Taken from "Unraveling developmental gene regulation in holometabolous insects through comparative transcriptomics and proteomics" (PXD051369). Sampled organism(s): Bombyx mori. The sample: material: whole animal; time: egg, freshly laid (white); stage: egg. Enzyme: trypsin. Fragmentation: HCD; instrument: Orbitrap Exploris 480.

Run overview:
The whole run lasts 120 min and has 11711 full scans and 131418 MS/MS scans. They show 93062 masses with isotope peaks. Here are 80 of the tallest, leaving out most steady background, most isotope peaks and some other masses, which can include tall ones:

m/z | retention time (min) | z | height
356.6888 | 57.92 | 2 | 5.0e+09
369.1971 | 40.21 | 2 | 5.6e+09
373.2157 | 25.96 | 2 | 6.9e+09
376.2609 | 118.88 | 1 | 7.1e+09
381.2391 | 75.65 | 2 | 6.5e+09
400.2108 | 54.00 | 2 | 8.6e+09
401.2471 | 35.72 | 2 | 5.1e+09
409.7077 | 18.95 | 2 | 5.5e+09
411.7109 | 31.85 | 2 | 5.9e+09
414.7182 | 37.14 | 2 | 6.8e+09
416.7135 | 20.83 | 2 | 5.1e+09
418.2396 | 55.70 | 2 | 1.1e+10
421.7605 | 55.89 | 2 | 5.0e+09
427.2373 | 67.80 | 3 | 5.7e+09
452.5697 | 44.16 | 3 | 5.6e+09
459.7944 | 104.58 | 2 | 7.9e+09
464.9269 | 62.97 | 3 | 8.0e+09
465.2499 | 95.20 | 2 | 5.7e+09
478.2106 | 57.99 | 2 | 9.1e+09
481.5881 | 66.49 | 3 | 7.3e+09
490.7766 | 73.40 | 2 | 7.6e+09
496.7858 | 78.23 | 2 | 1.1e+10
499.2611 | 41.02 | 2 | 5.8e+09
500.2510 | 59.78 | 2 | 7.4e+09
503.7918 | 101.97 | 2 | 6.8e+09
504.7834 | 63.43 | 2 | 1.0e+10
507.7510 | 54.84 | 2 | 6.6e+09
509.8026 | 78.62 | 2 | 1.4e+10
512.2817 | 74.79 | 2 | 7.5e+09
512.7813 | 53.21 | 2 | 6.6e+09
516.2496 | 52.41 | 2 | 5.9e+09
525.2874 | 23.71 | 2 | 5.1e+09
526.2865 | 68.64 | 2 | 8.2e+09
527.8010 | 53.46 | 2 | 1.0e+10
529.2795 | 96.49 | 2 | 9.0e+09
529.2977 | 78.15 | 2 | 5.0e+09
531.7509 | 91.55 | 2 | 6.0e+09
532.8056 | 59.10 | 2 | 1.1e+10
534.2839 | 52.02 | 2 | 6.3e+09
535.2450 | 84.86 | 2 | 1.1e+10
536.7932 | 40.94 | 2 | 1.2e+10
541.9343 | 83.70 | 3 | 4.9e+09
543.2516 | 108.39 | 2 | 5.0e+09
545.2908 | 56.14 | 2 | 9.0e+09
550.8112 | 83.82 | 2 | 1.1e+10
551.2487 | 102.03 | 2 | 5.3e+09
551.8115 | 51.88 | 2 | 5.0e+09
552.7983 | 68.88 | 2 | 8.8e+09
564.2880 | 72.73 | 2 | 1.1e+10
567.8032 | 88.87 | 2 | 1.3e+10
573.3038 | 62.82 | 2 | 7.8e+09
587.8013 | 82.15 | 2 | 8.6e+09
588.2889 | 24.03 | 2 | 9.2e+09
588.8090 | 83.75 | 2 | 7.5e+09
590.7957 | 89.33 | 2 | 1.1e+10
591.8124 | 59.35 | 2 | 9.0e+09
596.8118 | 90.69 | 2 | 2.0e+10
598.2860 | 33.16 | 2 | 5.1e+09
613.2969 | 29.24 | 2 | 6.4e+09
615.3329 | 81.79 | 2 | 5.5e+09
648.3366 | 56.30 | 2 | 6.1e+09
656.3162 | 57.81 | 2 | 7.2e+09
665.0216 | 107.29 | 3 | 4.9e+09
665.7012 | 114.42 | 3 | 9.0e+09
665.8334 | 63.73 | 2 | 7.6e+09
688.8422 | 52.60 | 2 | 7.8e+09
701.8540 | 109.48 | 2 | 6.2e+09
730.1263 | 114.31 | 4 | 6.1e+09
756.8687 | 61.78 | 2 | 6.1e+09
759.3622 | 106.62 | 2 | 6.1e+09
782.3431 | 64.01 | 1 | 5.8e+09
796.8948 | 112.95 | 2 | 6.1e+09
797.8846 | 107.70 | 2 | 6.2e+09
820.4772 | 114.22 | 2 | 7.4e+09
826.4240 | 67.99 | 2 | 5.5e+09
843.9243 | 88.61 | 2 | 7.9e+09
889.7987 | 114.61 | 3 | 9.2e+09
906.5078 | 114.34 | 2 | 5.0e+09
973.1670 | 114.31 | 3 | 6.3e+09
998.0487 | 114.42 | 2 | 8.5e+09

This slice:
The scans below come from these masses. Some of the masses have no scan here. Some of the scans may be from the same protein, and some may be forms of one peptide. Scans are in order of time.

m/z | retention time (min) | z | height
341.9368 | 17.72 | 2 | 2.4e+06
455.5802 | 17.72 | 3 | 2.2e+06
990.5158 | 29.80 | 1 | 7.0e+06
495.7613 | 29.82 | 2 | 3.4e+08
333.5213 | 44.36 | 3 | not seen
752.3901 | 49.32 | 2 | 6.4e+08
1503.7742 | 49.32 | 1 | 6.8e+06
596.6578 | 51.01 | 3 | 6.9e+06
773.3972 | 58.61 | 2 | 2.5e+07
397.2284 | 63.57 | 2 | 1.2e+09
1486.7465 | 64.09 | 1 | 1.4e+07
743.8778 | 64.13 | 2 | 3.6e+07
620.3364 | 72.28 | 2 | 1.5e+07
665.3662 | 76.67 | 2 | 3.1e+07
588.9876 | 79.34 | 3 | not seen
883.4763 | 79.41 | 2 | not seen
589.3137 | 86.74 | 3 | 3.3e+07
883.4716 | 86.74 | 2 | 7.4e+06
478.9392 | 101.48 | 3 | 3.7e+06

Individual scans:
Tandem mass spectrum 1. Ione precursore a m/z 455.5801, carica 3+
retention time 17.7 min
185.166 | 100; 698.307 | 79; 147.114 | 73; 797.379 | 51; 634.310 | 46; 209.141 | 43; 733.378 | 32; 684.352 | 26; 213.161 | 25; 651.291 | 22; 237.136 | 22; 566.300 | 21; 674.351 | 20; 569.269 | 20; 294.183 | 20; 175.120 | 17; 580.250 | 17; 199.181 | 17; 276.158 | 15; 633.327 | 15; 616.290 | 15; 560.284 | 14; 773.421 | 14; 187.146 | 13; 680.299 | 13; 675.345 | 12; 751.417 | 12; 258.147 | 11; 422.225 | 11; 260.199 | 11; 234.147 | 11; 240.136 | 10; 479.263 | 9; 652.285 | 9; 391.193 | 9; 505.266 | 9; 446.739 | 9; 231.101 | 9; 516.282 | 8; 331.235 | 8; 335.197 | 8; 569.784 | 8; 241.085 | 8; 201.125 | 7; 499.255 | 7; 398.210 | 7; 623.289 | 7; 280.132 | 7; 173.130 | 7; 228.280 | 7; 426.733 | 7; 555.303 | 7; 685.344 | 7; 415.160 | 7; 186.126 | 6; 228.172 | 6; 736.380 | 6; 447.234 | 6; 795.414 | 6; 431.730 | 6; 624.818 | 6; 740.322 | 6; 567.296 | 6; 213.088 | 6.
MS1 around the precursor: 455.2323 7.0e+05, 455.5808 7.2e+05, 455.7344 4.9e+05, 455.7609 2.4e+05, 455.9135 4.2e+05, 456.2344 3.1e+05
Top hit: VKEEQK(+57.02)SANFK, 0.90
Source protein: Apolipophorins (A0A8R2AKU9)
Peak assignments: 147.11 (y(1)+), 228.17 (b(2)+), 240.14 (y(4)++), 294.18 (y(2)+), 431.73 (y(7)-NH3++), 479.26 (y(4)+), 560.28 (y(9)-H2O++), 566.30 (y(5)+), 624.82 (y(10)-NH3++), 633.33 (y(10)++), 751.42 (y(6)+)

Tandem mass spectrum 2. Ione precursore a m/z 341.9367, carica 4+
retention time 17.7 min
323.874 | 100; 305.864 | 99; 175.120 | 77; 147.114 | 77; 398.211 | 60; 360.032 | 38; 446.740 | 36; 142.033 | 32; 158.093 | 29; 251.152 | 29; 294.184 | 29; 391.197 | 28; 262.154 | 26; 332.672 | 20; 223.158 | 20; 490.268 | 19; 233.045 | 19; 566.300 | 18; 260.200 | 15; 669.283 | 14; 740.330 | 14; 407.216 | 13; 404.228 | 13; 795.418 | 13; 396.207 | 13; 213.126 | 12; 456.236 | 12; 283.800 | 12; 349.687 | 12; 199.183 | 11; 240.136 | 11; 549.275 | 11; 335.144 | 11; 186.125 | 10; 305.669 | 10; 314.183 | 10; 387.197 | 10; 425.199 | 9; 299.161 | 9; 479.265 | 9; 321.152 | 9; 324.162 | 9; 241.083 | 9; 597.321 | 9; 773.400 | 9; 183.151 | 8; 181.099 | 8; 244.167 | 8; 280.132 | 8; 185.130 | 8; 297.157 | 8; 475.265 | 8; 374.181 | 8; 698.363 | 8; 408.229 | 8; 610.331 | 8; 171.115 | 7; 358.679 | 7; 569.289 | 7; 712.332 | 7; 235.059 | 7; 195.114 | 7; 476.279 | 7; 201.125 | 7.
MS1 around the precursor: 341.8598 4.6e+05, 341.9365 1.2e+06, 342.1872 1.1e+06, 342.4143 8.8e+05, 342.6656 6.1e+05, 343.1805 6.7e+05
Top hit: VKEEQK(+57.02)SANFK, 0.45; VK(+57.02)EEQKSANFK, 0.10; (+57.02)-VKEEQKSANFK, 0.10; other, 0.35
Source protein: Apolipophorins (A0A8R2AKU9), if the peptide is right
Peak assignments (best match): 147.11 (y(1)+), 240.14 (y(4)++), 294.18 (y(2)+), 391.20 (y(3)-NH3+), 408.23 (y(3)+), 479.27 (y(4)+), 549.28 (y(5)-NH3+), 566.30 (y(5)+), 569.29 (y(9)++)

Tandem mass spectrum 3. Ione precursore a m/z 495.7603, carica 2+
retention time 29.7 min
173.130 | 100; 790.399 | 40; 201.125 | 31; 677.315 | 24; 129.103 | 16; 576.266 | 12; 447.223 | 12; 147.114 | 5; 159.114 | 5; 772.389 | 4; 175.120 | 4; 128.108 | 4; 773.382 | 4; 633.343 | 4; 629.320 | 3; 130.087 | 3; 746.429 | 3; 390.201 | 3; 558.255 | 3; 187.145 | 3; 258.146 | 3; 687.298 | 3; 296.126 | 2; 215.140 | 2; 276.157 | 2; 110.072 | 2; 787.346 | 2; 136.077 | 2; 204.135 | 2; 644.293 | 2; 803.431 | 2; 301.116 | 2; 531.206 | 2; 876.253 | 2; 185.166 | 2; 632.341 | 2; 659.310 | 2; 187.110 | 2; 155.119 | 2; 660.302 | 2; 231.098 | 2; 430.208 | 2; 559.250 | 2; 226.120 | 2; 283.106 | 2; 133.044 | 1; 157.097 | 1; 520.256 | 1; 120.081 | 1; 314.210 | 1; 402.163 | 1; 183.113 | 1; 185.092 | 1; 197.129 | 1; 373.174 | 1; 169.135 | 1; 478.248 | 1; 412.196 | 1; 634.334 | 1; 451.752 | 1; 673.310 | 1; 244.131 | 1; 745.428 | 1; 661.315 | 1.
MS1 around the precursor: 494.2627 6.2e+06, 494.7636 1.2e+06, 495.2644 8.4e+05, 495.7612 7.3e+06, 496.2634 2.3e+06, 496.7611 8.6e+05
Top hit: TVLTEGNEK, 0.99
Source protein: Apolipophorins (A0A8R2AKU9)
Peak assignments: 129.10 (y(1)-H2O+), 130.09 (y(1)-NH3+), 147.11 (y(1)+), 173.13 (a(2)+), 183.11 (b(2)-H2O+), 187.15 (int. LT-CO), 197.13 (int. LT-H2O), 201.13 (b(2)+), 215.14 (int. LT), 231.10 (int. TE), 258.15 (y(2)-H2O+), 276.16 (y(2)+), 283.11 (int. EGN-H2O), 301.12 (int. EGN), 314.21 (b(3)+), 373.17 (y(3)-NH3+), 390.20 (y(3)+), 402.16 (int. TEGN), 447.22 (y(4)+), 558.26 (y(5)-H2O+), 576.27 (y(5)+), 659.31 (y(6)-H2O+), 677.32 (y(6)+), 772.39 (y(7)-H2O+), 790.40 (y(7)+)

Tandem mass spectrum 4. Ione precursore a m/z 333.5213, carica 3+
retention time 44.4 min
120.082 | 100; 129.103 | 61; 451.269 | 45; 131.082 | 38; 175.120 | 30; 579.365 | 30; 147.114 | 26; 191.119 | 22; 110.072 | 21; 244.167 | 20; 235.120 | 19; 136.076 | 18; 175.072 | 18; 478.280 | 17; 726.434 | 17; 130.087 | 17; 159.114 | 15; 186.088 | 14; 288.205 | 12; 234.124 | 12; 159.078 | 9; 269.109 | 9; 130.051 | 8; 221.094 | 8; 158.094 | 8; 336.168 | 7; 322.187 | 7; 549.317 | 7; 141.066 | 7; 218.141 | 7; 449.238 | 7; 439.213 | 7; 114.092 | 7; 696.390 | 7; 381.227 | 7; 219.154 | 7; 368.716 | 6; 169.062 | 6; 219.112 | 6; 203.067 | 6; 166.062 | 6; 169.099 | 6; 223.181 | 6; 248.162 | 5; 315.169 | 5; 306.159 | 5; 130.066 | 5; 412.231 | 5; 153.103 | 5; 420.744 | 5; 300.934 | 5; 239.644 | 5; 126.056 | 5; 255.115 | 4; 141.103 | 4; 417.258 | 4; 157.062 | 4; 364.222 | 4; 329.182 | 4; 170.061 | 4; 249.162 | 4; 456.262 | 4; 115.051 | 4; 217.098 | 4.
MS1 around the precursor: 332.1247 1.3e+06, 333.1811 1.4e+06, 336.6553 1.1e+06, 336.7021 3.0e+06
Top hit: SANFKYIR, 0.99
Source protein: Apolipophorins (A0A8R2AKU9)
Peak assignments: 120.08 (imm F), 131.08 (a(2)+), 136.08 (imm Y), 141.07 (b(2)-H2O+), 158.09 (y(1)-NH3+), 159.08 (b(2)+), 175.12 (y(1)+), 186.09 (int. AN), 288.21 (y(2)+), 412.23 (y(6)-NH3++), 420.74 (y(6)++), 451.27 (y(3)+), 456.26 (y(7)++), 579.37 (y(4)+), 726.43 (y(5)+)

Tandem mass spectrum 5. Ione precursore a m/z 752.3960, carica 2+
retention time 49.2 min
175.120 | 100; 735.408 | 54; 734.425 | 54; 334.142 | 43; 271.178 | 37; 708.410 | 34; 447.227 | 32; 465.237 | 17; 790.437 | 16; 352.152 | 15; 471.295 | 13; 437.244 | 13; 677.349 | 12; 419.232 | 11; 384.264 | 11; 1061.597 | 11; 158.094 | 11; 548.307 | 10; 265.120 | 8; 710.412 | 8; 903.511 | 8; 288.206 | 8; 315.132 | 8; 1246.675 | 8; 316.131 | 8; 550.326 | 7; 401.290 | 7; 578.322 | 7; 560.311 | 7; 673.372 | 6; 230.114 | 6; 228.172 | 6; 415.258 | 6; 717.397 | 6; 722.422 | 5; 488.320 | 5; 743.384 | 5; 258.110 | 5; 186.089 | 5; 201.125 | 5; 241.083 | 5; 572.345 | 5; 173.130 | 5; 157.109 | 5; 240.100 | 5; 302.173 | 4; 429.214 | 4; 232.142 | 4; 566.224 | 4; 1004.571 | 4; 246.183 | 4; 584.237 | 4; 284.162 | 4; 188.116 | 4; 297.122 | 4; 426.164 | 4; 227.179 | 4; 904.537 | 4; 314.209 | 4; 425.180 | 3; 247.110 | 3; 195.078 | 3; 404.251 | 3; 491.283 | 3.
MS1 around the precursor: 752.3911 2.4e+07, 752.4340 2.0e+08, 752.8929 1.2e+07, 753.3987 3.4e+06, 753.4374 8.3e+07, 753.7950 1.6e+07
Top hit: QEGQGTIIEGSGTVK, 0.90
Source protein: Apolipophorins (A0A8R2AKU9)
Peak assignments: 228.17 (y(2)-H2O+), 230.11 (a(2)+), 240.10 (b(2)-H2O+), 241.08 (b(2)-NH3+), 246.18 (y(2)+), 258.11 (b(2)+), 297.12 (b(3)-H2O+), 315.13 (b(3)+), 404.25 (y(4)+), 425.18 (b(4)-H2O+), 426.16 (b(4)-NH3+), 491.28 (y(5)+), 548.31 (y(6)+), 584.24 (b(6)-NH3+), 677.35 (y(7)+), 743.38 (p-H2O++), 790.44 (y(8)+), 903.51 (y(9)+), 1004.57 (y(10)+), 1061.60 (y(11)+), 1246.68 (y(13)+)

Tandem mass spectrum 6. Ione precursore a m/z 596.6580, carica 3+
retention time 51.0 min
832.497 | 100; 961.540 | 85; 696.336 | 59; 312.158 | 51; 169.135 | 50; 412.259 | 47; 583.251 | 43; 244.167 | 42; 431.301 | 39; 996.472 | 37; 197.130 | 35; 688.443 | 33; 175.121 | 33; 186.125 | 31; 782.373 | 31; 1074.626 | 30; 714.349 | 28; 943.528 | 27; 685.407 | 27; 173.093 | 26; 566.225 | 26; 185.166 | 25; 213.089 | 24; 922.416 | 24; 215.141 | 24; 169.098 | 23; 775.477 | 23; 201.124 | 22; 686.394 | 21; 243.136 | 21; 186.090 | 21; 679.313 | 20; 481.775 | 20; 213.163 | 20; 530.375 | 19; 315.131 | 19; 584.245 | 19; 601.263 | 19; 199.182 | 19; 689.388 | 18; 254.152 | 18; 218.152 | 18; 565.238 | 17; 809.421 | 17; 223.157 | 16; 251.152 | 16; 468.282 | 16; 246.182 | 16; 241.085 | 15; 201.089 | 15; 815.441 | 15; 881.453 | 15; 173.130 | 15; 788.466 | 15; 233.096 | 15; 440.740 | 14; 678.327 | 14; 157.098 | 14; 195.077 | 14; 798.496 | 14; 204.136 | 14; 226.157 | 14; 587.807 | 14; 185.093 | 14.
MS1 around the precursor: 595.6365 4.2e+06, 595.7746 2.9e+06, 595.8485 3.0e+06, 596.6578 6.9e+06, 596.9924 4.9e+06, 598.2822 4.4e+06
Against scan 5, the neutral mass is about 284.17 Da heavier. Recurring here: scan 5's b(3)+. Shifted by that mass: that scan's y(6)+ to 832.50 (y(8)+ here), y(7)+ to 961.54 (y(9)+ here), y(8)+ to 1074.63 (y(10)+ here).
Top hit: QEGQGTIIEGSGTVKVK(+57.02), 0.60; QEGQGTIIEGSGTVK(+57.02)VK, 0.15; other, 0.25
Source protein: Apolipophorins (A0A8R2AKU9), if the peptide is right
Peak assignments (best match): 186.13 (y(1)-H2O+), 204.14 (y(1)+), 241.09 (b(2)-NH3+), 315.13 (b(3)+), 431.30 (y(3)+), 530.38 (y(4)+), 583.25 (b(6)-H2O+), 601.26 (b(6)+), 688.44 (y(6)+), 696.34 (b(7)-H2O+), 714.35 (b(7)+), 775.48 (y(7)+), 809.42 (b(8)-H2O+), 832.50 (y(8)+), 943.53 (y(9)-H2O+), 961.54 (y(9)+), 996.47 (b(10)-NH3+), 1074.63 (y(10)+)

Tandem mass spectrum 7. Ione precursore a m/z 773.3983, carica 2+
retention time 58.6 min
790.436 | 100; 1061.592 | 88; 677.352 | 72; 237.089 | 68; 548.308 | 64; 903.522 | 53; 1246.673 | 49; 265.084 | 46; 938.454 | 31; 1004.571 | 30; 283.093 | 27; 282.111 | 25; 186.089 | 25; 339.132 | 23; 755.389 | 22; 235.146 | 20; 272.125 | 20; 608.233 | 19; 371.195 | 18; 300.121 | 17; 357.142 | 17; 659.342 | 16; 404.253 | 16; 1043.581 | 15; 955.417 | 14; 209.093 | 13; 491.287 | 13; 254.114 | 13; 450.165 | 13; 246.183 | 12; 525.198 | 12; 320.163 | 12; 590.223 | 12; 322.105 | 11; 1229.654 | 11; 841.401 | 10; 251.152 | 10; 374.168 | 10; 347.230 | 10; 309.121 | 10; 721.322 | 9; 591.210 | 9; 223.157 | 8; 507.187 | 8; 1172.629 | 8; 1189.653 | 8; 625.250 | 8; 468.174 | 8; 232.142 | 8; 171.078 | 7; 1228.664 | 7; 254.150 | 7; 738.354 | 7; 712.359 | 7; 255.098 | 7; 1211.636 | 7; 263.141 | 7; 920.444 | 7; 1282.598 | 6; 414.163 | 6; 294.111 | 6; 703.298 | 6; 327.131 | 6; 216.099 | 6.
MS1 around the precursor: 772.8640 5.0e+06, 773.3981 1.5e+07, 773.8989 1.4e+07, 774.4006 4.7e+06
Top hit: (+42.01)-QEGQGTIIEGSGTVK, 0.50; other, 0.50
Source protein: Apolipophorins (A0A8R2AKU9), if the peptide is right
Peak assignments: 171.08 (b(1)+), 186.09 (int. GQ), 246.18 (y(2)+), 272.13 (a(2)+), 282.11 (b(2)-H2O+), 283.09 (b(2)-NH3+), 300.12 (b(2)+), 339.13 (b(3)-H2O+), 347.23 (y(3)+), 357.14 (b(3)+), 404.25 (y(4)+), 468.17 (b(4)-NH3+), 491.29 (y(5)+), 525.20 (b(5)-NH3+), 548.31 (y(6)+), 659.34 (y(7)-H2O+), 677.35 (y(7)+), 738.35 (b(7)-H2O+), 790.44 (y(8)+), 903.52 (y(9)+), 1004.57 (y(10)+), 1043.58 (y(11)-H2O+), 1061.59 (y(11)+), 1172.63 (y(12)-NH3+), 1189.65 (y(12)+), 1228.66 (y(13)-H2O+), 1229.65 (y(13)-NH3+), 1246.67 (y(13)+), 1282.60 (b(13)-H2O+)

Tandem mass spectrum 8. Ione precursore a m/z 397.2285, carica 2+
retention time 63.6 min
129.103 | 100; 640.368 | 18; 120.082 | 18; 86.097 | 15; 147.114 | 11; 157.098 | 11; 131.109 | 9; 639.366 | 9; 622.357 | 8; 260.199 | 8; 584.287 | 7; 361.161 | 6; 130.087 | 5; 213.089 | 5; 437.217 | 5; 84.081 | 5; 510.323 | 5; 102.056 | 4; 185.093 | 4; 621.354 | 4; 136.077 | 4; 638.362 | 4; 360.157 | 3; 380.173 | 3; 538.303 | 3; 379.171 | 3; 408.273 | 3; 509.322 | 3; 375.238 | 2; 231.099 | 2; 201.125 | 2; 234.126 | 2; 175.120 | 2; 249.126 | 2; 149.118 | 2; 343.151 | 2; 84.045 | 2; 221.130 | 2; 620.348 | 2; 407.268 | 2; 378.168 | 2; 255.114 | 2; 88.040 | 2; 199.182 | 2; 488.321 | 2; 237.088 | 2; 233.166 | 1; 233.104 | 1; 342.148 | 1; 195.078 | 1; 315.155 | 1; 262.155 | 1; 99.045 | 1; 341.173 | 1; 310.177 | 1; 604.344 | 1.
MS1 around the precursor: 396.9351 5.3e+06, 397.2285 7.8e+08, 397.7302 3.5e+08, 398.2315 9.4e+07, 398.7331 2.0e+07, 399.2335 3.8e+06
Top hit: no peptide assigned

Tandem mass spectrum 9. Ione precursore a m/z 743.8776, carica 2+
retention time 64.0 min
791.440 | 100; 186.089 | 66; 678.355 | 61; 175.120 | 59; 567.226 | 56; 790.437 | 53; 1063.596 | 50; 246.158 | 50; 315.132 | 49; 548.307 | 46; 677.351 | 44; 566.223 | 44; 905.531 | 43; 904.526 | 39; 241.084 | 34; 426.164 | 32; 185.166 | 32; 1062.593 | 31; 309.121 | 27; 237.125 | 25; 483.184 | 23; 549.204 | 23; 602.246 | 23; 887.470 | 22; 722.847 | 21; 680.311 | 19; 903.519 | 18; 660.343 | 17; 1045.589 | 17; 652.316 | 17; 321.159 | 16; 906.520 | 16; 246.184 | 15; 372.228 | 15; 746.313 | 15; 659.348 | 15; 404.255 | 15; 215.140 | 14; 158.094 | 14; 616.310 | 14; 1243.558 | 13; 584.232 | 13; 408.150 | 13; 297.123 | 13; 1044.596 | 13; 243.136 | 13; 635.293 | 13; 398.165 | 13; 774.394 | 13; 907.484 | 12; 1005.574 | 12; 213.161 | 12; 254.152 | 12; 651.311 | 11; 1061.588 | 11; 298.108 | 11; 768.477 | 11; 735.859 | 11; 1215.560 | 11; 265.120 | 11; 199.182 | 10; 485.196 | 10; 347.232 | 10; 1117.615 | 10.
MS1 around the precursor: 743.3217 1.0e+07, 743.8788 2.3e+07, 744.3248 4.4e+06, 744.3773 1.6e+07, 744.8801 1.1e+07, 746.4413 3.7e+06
Against scan 5, the neutral mass is about 17.04 Da lighter. The peaks in common include scan 5's y(2)+, y(4)+, y(6)+, y(7)+, y(8)+, y(9)+ and y(11)+.
Top hit: (-17.03)-QEGQGTIIEGSGTVK, 0.99
Source protein: Apolipophorins (A0A8R2AKU9)
Peak assignments: 241.08 (b(2)+), 246.18 (y(2)+), 297.12 (int. EGQ-H2O), 298.11 (b(3)+), 315.13 (int. EGQ), 347.23 (y(3)+), 404.26 (y(4)+), 408.15 (b(4)-H2O+), 426.16 (b(4)+), 483.18 (b(5)+), 548.31 (y(6)+), 566.22 (b(6)-H2O+), 584.23 (b(6)+), 659.35 (y(7)-H2O+), 677.35 (y(7)+), 790.44 (y(8)+), 903.52 (y(9)+), 1061.59 (y(11)+)

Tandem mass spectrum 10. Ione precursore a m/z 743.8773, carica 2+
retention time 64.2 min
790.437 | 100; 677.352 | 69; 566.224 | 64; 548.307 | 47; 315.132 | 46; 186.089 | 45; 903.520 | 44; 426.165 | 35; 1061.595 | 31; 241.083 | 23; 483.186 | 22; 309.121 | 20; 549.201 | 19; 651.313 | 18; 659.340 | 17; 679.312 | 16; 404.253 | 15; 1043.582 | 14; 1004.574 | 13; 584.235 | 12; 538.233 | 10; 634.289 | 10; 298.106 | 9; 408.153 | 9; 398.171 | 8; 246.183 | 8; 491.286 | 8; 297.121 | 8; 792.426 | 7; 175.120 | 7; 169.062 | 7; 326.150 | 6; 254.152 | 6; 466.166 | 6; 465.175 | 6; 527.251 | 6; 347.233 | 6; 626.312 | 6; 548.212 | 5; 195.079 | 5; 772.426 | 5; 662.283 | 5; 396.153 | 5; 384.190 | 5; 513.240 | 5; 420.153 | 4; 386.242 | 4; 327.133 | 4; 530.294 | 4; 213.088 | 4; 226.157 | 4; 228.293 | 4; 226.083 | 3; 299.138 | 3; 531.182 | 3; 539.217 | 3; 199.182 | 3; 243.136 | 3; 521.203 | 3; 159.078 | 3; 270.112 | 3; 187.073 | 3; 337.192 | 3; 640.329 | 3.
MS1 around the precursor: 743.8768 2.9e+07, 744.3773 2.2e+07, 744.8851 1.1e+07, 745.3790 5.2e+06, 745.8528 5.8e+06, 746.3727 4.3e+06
Same precursor as scan 9 and at about the same time. Recurring here: that scan's y(2)+, y(3)+, y(4)+, y(6)+, y(7)+, y(8)+, y(9)+ and y(11)+.
Top hit: (-17.03)-QEGQGTIIEGSGTVK, 0.99
Source protein: Apolipophorins (A0A8R2AKU9)
Peak assignments: 159.08 (int. GT), 169.06 (int. EG-H2O), 186.09 (int. GQ), 187.07 (int. EG), 213.09 (a(2)+), 241.08 (b(2)+), 243.14 (int. IE), 246.18 (y(2)+), 270.11 (a(3)+), 297.12 (int. EGQ-H2O), 298.11 (b(3)+), 315.13 (int. EGQ), 347.23 (y(3)+), 386.24 (y(4)-H2O+), 398.17 (a(4)+), 404.25 (y(4)+), 408.15 (b(4)-H2O+), 426.17 (b(4)+), 465.18 (b(5)-H2O+), 483.19 (b(5)+), 491.29 (y(5)+), 530.29 (y(6)-H2O+), 548.31 (y(6)+), 566.22 (b(6)-H2O+), 584.24 (b(6)+), 659.34 (y(7)-H2O+), 677.35 (y(7)+), 679.31 (b(7)-H2O+), 772.43 (y(8)-H2O+), 790.44 (y(8)+), 903.52 (y(9)+), 1004.57 (y(10)+), 1043.58 (y(11)-H2O+), 1061.60 (y(11)+)

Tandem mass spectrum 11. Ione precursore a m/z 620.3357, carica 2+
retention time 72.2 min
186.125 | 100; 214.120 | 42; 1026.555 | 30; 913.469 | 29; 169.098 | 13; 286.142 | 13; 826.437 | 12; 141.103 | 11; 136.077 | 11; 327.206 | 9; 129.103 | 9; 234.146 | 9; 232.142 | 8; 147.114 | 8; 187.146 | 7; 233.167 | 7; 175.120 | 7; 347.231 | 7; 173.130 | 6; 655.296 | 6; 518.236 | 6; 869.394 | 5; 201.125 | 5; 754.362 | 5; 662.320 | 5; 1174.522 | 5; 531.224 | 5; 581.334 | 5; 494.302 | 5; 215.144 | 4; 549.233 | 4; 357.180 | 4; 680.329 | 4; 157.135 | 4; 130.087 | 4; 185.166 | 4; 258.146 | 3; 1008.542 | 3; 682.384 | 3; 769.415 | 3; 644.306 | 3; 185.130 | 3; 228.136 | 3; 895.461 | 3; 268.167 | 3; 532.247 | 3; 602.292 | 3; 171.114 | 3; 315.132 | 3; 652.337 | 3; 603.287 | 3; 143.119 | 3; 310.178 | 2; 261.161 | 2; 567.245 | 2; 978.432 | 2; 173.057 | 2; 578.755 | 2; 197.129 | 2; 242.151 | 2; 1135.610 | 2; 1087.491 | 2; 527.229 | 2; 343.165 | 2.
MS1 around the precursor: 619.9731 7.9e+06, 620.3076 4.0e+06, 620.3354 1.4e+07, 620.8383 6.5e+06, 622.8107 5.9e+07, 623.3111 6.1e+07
Top hit: NVLSGSTSFISK, 0.99
Source protein: Apolipophorins (A0A8R2AKU9)
Peak assignments: 129.10 (y(1)-H2O+), 130.09 (y(1)-NH3+), 147.11 (y(1)+), 173.13 (int. LS-CO), 186.13 (a(2)+), 201.13 (int. LS), 214.12 (b(2)+), 233.17 (int. FI-CO), 234.15 (y(2)+), 258.15 (int. LSG), 261.16 (int. FI), 310.18 (b(3)-NH3+), 327.21 (b(3)+), 347.23 (y(3)+), 494.30 (y(4)+), 581.33 (y(5)+), 682.38 (y(6)+), 769.42 (y(7)+), 826.44 (y(8)+), 895.46 (y(9)-H2O+), 913.47 (y(9)+), 1008.54 (y(10)-H2O+), 1026.56 (y(10)+)

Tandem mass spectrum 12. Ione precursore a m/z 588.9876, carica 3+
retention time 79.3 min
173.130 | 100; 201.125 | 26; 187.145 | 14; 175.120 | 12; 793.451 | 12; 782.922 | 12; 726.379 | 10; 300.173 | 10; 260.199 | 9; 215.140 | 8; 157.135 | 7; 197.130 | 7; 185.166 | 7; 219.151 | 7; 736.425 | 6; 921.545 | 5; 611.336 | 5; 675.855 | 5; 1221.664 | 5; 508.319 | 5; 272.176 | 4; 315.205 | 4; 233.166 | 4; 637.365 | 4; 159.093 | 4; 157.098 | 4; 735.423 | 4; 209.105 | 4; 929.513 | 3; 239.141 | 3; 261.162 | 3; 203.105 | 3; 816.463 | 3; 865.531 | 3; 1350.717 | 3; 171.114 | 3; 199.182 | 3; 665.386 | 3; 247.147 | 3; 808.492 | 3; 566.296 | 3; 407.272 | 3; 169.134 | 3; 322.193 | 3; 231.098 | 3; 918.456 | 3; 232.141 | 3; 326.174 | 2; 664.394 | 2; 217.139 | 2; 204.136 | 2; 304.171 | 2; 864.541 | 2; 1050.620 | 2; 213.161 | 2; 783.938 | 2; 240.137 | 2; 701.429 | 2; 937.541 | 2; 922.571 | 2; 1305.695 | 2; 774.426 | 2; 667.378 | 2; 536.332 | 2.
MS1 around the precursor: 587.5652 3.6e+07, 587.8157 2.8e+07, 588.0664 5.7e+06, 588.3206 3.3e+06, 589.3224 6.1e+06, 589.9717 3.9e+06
Relative to scan 3, this peptide measures about 774.43 Da heavier. Recurring here: scan 3's b(2)+. Moved by the same mass: that scan's y(1)+ to 921.55 (y(8)+ here), y(4)+ to 1221.66 (y(11)+ here), y(5)+ to 1350.72 (y(12)+ here).
Top hit: TVLTEGNEKGVETFLK, 0.99
Source protein: Apolipophorins (A0A8R2AKU9)
Peak assignments: 157.10 (int. GV), 173.13 (a(2)+), 185.17 (int. VL-CO), 187.15 (int. LT-CO), 197.13 (int. LT-H2O), 201.13 (b(2)+), 203.11 (int. TE-CO), 204.14 (y(3)++), 213.16 (int. VL), 215.14 (int. LT), 231.10 (int. TE), 233.17 (int. FL-CO), 260.20 (y(2)+), 261.16 (int. FL), 407.27 (y(3)+), 508.32 (y(4)+), 611.34 (y(11)++), 637.37 (y(5)+), 675.86 (y(12)++), 726.38 (y(13)++), 736.43 (y(6)+), 782.92 (y(14)++), 793.45 (y(7)+), 921.55 (y(8)+), 1221.66 (y(11)+), 1350.72 (y(12)+)

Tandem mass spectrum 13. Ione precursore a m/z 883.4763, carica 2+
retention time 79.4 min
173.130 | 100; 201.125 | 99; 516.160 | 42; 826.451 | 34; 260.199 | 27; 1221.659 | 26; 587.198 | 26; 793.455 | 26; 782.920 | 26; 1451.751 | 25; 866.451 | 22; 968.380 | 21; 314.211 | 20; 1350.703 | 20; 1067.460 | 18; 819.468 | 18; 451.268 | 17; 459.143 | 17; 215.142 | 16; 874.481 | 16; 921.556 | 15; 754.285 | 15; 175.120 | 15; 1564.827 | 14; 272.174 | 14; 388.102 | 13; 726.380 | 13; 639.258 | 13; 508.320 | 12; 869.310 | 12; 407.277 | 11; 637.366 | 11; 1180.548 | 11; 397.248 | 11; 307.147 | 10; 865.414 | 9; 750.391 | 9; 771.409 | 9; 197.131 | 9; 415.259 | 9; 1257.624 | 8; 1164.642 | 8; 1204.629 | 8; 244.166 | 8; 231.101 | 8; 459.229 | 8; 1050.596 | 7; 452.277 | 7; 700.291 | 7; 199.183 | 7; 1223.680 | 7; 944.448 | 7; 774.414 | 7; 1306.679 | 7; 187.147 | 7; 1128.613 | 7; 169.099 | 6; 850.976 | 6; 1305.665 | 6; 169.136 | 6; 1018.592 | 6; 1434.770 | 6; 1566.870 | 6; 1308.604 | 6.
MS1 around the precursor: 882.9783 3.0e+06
Top hit: TVLTEGNEKGVETFLK with an M+1 precursor, 0.99
Source protein: Apolipophorins (A0A8R2AKU9)
Peak assignments: 173.13 (a(2)+), 187.15 (int. LT-CO), 197.13 (int. LT-H2O), 201.13 (b(2)+), 215.14 (int. LT), 231.10 (int. TE), 260.20 (y(2)+), 314.21 (b(3)+), 397.25 (b(4)-H2O+), 407.28 (y(3)+), 415.26 (b(4)+), 452.28 (y(8)-H2O++), 508.32 (y(4)+), 637.37 (y(5)+), 726.38 (y(13)++), 774.41 (y(14)-NH3++), 782.92 (y(14)++), 793.46 (y(7)+), 874.48 (p-NH3++), 921.56 (y(8)+), 1050.60 (y(9)+), 1128.61 (b(11)+), 1164.64 (y(10)+), 1204.63 (y(11)-NH3+), 1221.66 (y(11)+), 1350.70 (y(12)+), 1451.75 (y(13)+), 1564.83 (y(14)+)

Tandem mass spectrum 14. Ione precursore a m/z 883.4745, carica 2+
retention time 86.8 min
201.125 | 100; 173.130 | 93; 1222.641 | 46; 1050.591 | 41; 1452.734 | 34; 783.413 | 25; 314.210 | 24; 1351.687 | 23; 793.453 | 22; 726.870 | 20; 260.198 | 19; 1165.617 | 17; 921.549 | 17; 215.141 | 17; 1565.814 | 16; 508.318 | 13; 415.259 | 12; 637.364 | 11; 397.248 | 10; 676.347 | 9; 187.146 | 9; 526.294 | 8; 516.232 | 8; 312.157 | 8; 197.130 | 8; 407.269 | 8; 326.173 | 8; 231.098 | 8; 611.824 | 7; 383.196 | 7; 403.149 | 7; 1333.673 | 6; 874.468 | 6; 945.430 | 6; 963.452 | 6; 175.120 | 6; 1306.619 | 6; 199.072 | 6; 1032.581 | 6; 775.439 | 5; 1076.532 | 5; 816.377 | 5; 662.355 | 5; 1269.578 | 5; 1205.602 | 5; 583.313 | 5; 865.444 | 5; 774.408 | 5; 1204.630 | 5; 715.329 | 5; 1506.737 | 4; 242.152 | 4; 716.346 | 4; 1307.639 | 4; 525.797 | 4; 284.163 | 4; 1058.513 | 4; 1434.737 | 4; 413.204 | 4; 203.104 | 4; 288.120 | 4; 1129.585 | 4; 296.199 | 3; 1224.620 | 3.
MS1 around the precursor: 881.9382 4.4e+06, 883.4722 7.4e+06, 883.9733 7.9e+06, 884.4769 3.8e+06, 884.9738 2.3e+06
Compared with scan 12, the neutral mass is about 0.99 Da heavier. The peaks in common include that scan's b(2)+, y(2)+, y(3)+, y(4)+, y(5)+, y(7)+ and y(8)+. Shifted by that mass, divided by the ion's charge: scan 12's y(11)+ to 1222.64, y(11)++ to 611.82, y(12)+ to 1351.69, y(12)++ to 676.35, y(13)++ to 726.87.
Top hit: TVLTEGN(+0.98)EKGVETFLK, 0.90
Source protein: Apolipophorins (A0A8R2AKU9)
Peak assignments: 173.13 (a(2)+), 187.15 (int. LT-CO), 197.13 (int. LT-H2O), 201.13 (b(2)+), 203.10 (int. TE-CO), 215.14 (int. LT), 231.10 (int. TE), 260.20 (y(2)+), 288.12 (int. TEG), 296.20 (b(3)-H2O+), 314.21 (b(3)+), 397.25 (b(4)-H2O+), 403.15 (int. TEGN(+0.98)), 407.27 (y(3)+), 415.26 (b(4)+), 508.32 (y(4)+), 525.80 (y(9)++), 526.29 (b(5)-H2O+), 583.31 (y(10)++), 611.82 (y(11)++), 637.36 (y(5)+), 676.35 (y(12)++), 716.35 (b(7)+), 726.87 (y(13)++), 774.41 (y(14)-H2O++), 775.44 (y(7)-H2O+), 783.41 (y(14)++), 793.45 (y(7)+), 874.47 (p-H2O++), 921.55 (y(8)+), 1032.58 (y(9)-H2O+), 1050.59 (y(9)+), 1129.59 (b(11)+), 1165.62 (y(10)+), 1204.63 (y(11)-H2O+), 1205.60 (y(11)-NH3+), 1222.64 (y(11)+), 1333.67 (y(12)-H2O+), 1351.69 (y(12)+), 1434.74 (y(13)-H2O+), 1452.73 (y(13)+), 1506.74 (b(14)+), 1565.81 (y(14)+)

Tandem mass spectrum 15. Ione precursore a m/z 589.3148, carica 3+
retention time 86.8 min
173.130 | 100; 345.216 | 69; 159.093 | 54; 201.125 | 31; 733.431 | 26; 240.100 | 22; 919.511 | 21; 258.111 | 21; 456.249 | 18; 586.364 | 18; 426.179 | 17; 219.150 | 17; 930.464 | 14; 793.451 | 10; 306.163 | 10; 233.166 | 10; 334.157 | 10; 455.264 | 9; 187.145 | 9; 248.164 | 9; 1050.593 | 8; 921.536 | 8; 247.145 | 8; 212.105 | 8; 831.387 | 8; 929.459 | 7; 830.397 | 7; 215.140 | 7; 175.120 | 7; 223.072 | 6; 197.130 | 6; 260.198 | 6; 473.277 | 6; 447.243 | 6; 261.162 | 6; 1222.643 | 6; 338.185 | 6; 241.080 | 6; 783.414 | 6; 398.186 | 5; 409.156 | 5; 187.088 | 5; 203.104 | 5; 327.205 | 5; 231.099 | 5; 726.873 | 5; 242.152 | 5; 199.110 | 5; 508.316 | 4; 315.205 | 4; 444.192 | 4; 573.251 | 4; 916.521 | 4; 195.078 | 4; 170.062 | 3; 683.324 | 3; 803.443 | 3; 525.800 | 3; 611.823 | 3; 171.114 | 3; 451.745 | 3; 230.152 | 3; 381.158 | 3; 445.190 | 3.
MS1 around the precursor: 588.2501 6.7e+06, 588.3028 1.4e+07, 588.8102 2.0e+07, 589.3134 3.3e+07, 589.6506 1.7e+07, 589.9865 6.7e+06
The same neutral mass as scan 14, at another charge and at about the same time. Shared peaks include that scan's y(7)+, y(8)+, y(9)+, y(9)++, y(11)+, y(11)++, y(13)++ and y(14)++.
Top hit: TVLTEGN(+0.98)EKGVETFLK, 0.98
Source protein: Apolipophorins (A0A8R2AKU9)
Peak assignments: 173.13 (a(2)+), 201.13 (b(2)+), 260.20 (y(2)+), 508.32 (y(4)+), 525.80 (y(9)++), 611.82 (y(11)++), 726.87 (y(13)++), 783.41 (y(14)++), 793.45 (y(7)+), 921.54 (y(8)+), 1050.59 (y(9)+), 1222.64 (y(11)+)

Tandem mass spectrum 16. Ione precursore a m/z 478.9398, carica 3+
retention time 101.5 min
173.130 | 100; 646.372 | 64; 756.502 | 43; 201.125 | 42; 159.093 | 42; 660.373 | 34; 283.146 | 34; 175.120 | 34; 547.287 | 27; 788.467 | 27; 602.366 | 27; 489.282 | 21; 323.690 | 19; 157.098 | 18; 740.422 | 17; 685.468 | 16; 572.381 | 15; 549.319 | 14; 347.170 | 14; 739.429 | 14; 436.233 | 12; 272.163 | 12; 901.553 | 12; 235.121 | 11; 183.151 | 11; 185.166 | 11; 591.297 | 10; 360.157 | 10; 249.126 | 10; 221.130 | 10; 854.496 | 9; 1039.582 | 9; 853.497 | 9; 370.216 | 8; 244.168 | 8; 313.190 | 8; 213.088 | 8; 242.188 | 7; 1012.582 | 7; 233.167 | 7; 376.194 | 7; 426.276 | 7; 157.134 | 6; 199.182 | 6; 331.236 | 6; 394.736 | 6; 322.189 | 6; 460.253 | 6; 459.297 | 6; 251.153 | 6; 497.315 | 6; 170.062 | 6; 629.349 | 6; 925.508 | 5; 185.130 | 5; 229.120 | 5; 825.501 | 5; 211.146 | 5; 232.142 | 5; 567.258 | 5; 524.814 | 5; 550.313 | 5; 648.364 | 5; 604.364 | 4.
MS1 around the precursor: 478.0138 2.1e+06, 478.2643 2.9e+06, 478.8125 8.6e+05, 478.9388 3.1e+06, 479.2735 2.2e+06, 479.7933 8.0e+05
Top hit: GVETFLKLSLGDR, 0.99
Source protein: Apolipophorins (A0A8R2AKU9)
Peak assignments: 157.10 (b(2)+), 175.12 (y(1)+), 347.17 (y(3)+), 394.74 (y(7)++), 460.25 (y(4)+), 524.81 (y(9)++), 547.29 (y(5)+), 660.37 (y(6)+), 788.47 (y(7)+), 901.55 (y(8)+)

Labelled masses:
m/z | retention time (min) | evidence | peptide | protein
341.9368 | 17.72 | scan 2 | VKEEQK(+57.02)SANFK (only a guess) | Apolipophorins (A0A8R2AKU9), if the peptide is right
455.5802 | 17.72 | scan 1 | VKEEQK(+57.02)SANFK | Apolipophorins (A0A8R2AKU9)
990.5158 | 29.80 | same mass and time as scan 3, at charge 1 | TVLTEGNEK | Apolipophorins (A0A8R2AKU9)
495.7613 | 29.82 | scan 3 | TVLTEGNEK | Apolipophorins (A0A8R2AKU9)
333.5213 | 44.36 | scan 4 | SANFKYIR | Apolipophorins (A0A8R2AKU9)
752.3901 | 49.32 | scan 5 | QEGQGTIIEGSGTVK | Apolipophorins (A0A8R2AKU9)
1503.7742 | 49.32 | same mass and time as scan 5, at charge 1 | QEGQGTIIEGSGTVK | Apolipophorins (A0A8R2AKU9)
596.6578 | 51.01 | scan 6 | QEGQGTIIEGSGTVKVK(+57.02) (uncertain) | Apolipophorins (A0A8R2AKU9), if the peptide is right
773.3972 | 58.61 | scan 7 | (+42.01)-QEGQGTIIEGSGTVK (only a guess) | Apolipophorins (A0A8R2AKU9), if the peptide is right
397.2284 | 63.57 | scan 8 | no label | -
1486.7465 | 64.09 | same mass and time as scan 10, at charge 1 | (-17.03)-QEGQGTIIEGSGTVK | Apolipophorins (A0A8R2AKU9)
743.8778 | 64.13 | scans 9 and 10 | (-17.03)-QEGQGTIIEGSGTVK | Apolipophorins (A0A8R2AKU9)
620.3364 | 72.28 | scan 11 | NVLSGSTSFISK | Apolipophorins (A0A8R2AKU9)
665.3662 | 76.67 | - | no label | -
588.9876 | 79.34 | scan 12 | TVLTEGNEKGVETFLK | Apolipophorins (A0A8R2AKU9)
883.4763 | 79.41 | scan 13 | TVLTEGNEKGVETFLK with an M+1 precursor | Apolipophorins (A0A8R2AKU9)
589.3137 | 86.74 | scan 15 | TVLTEGN(+0.98)EKGVETFLK | Apolipophorins (A0A8R2AKU9)
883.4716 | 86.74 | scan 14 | TVLTEGN(+0.98)EKGVETFLK | Apolipophorins (A0A8R2AKU9)
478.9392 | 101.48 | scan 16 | GVETFLKLSLGDR | Apolipophorins (A0A8R2AKU9)

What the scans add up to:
- Scans 1, 3, 4, 5, 9, 10, 11, 12, 13, 14, 15 and 16: 7 peptides of Apolipophorins (A0A8R2AKU9). These scans cover residues 1976-2038 of its 3314 residues. Scans 2, 6 and 7 may belong here too.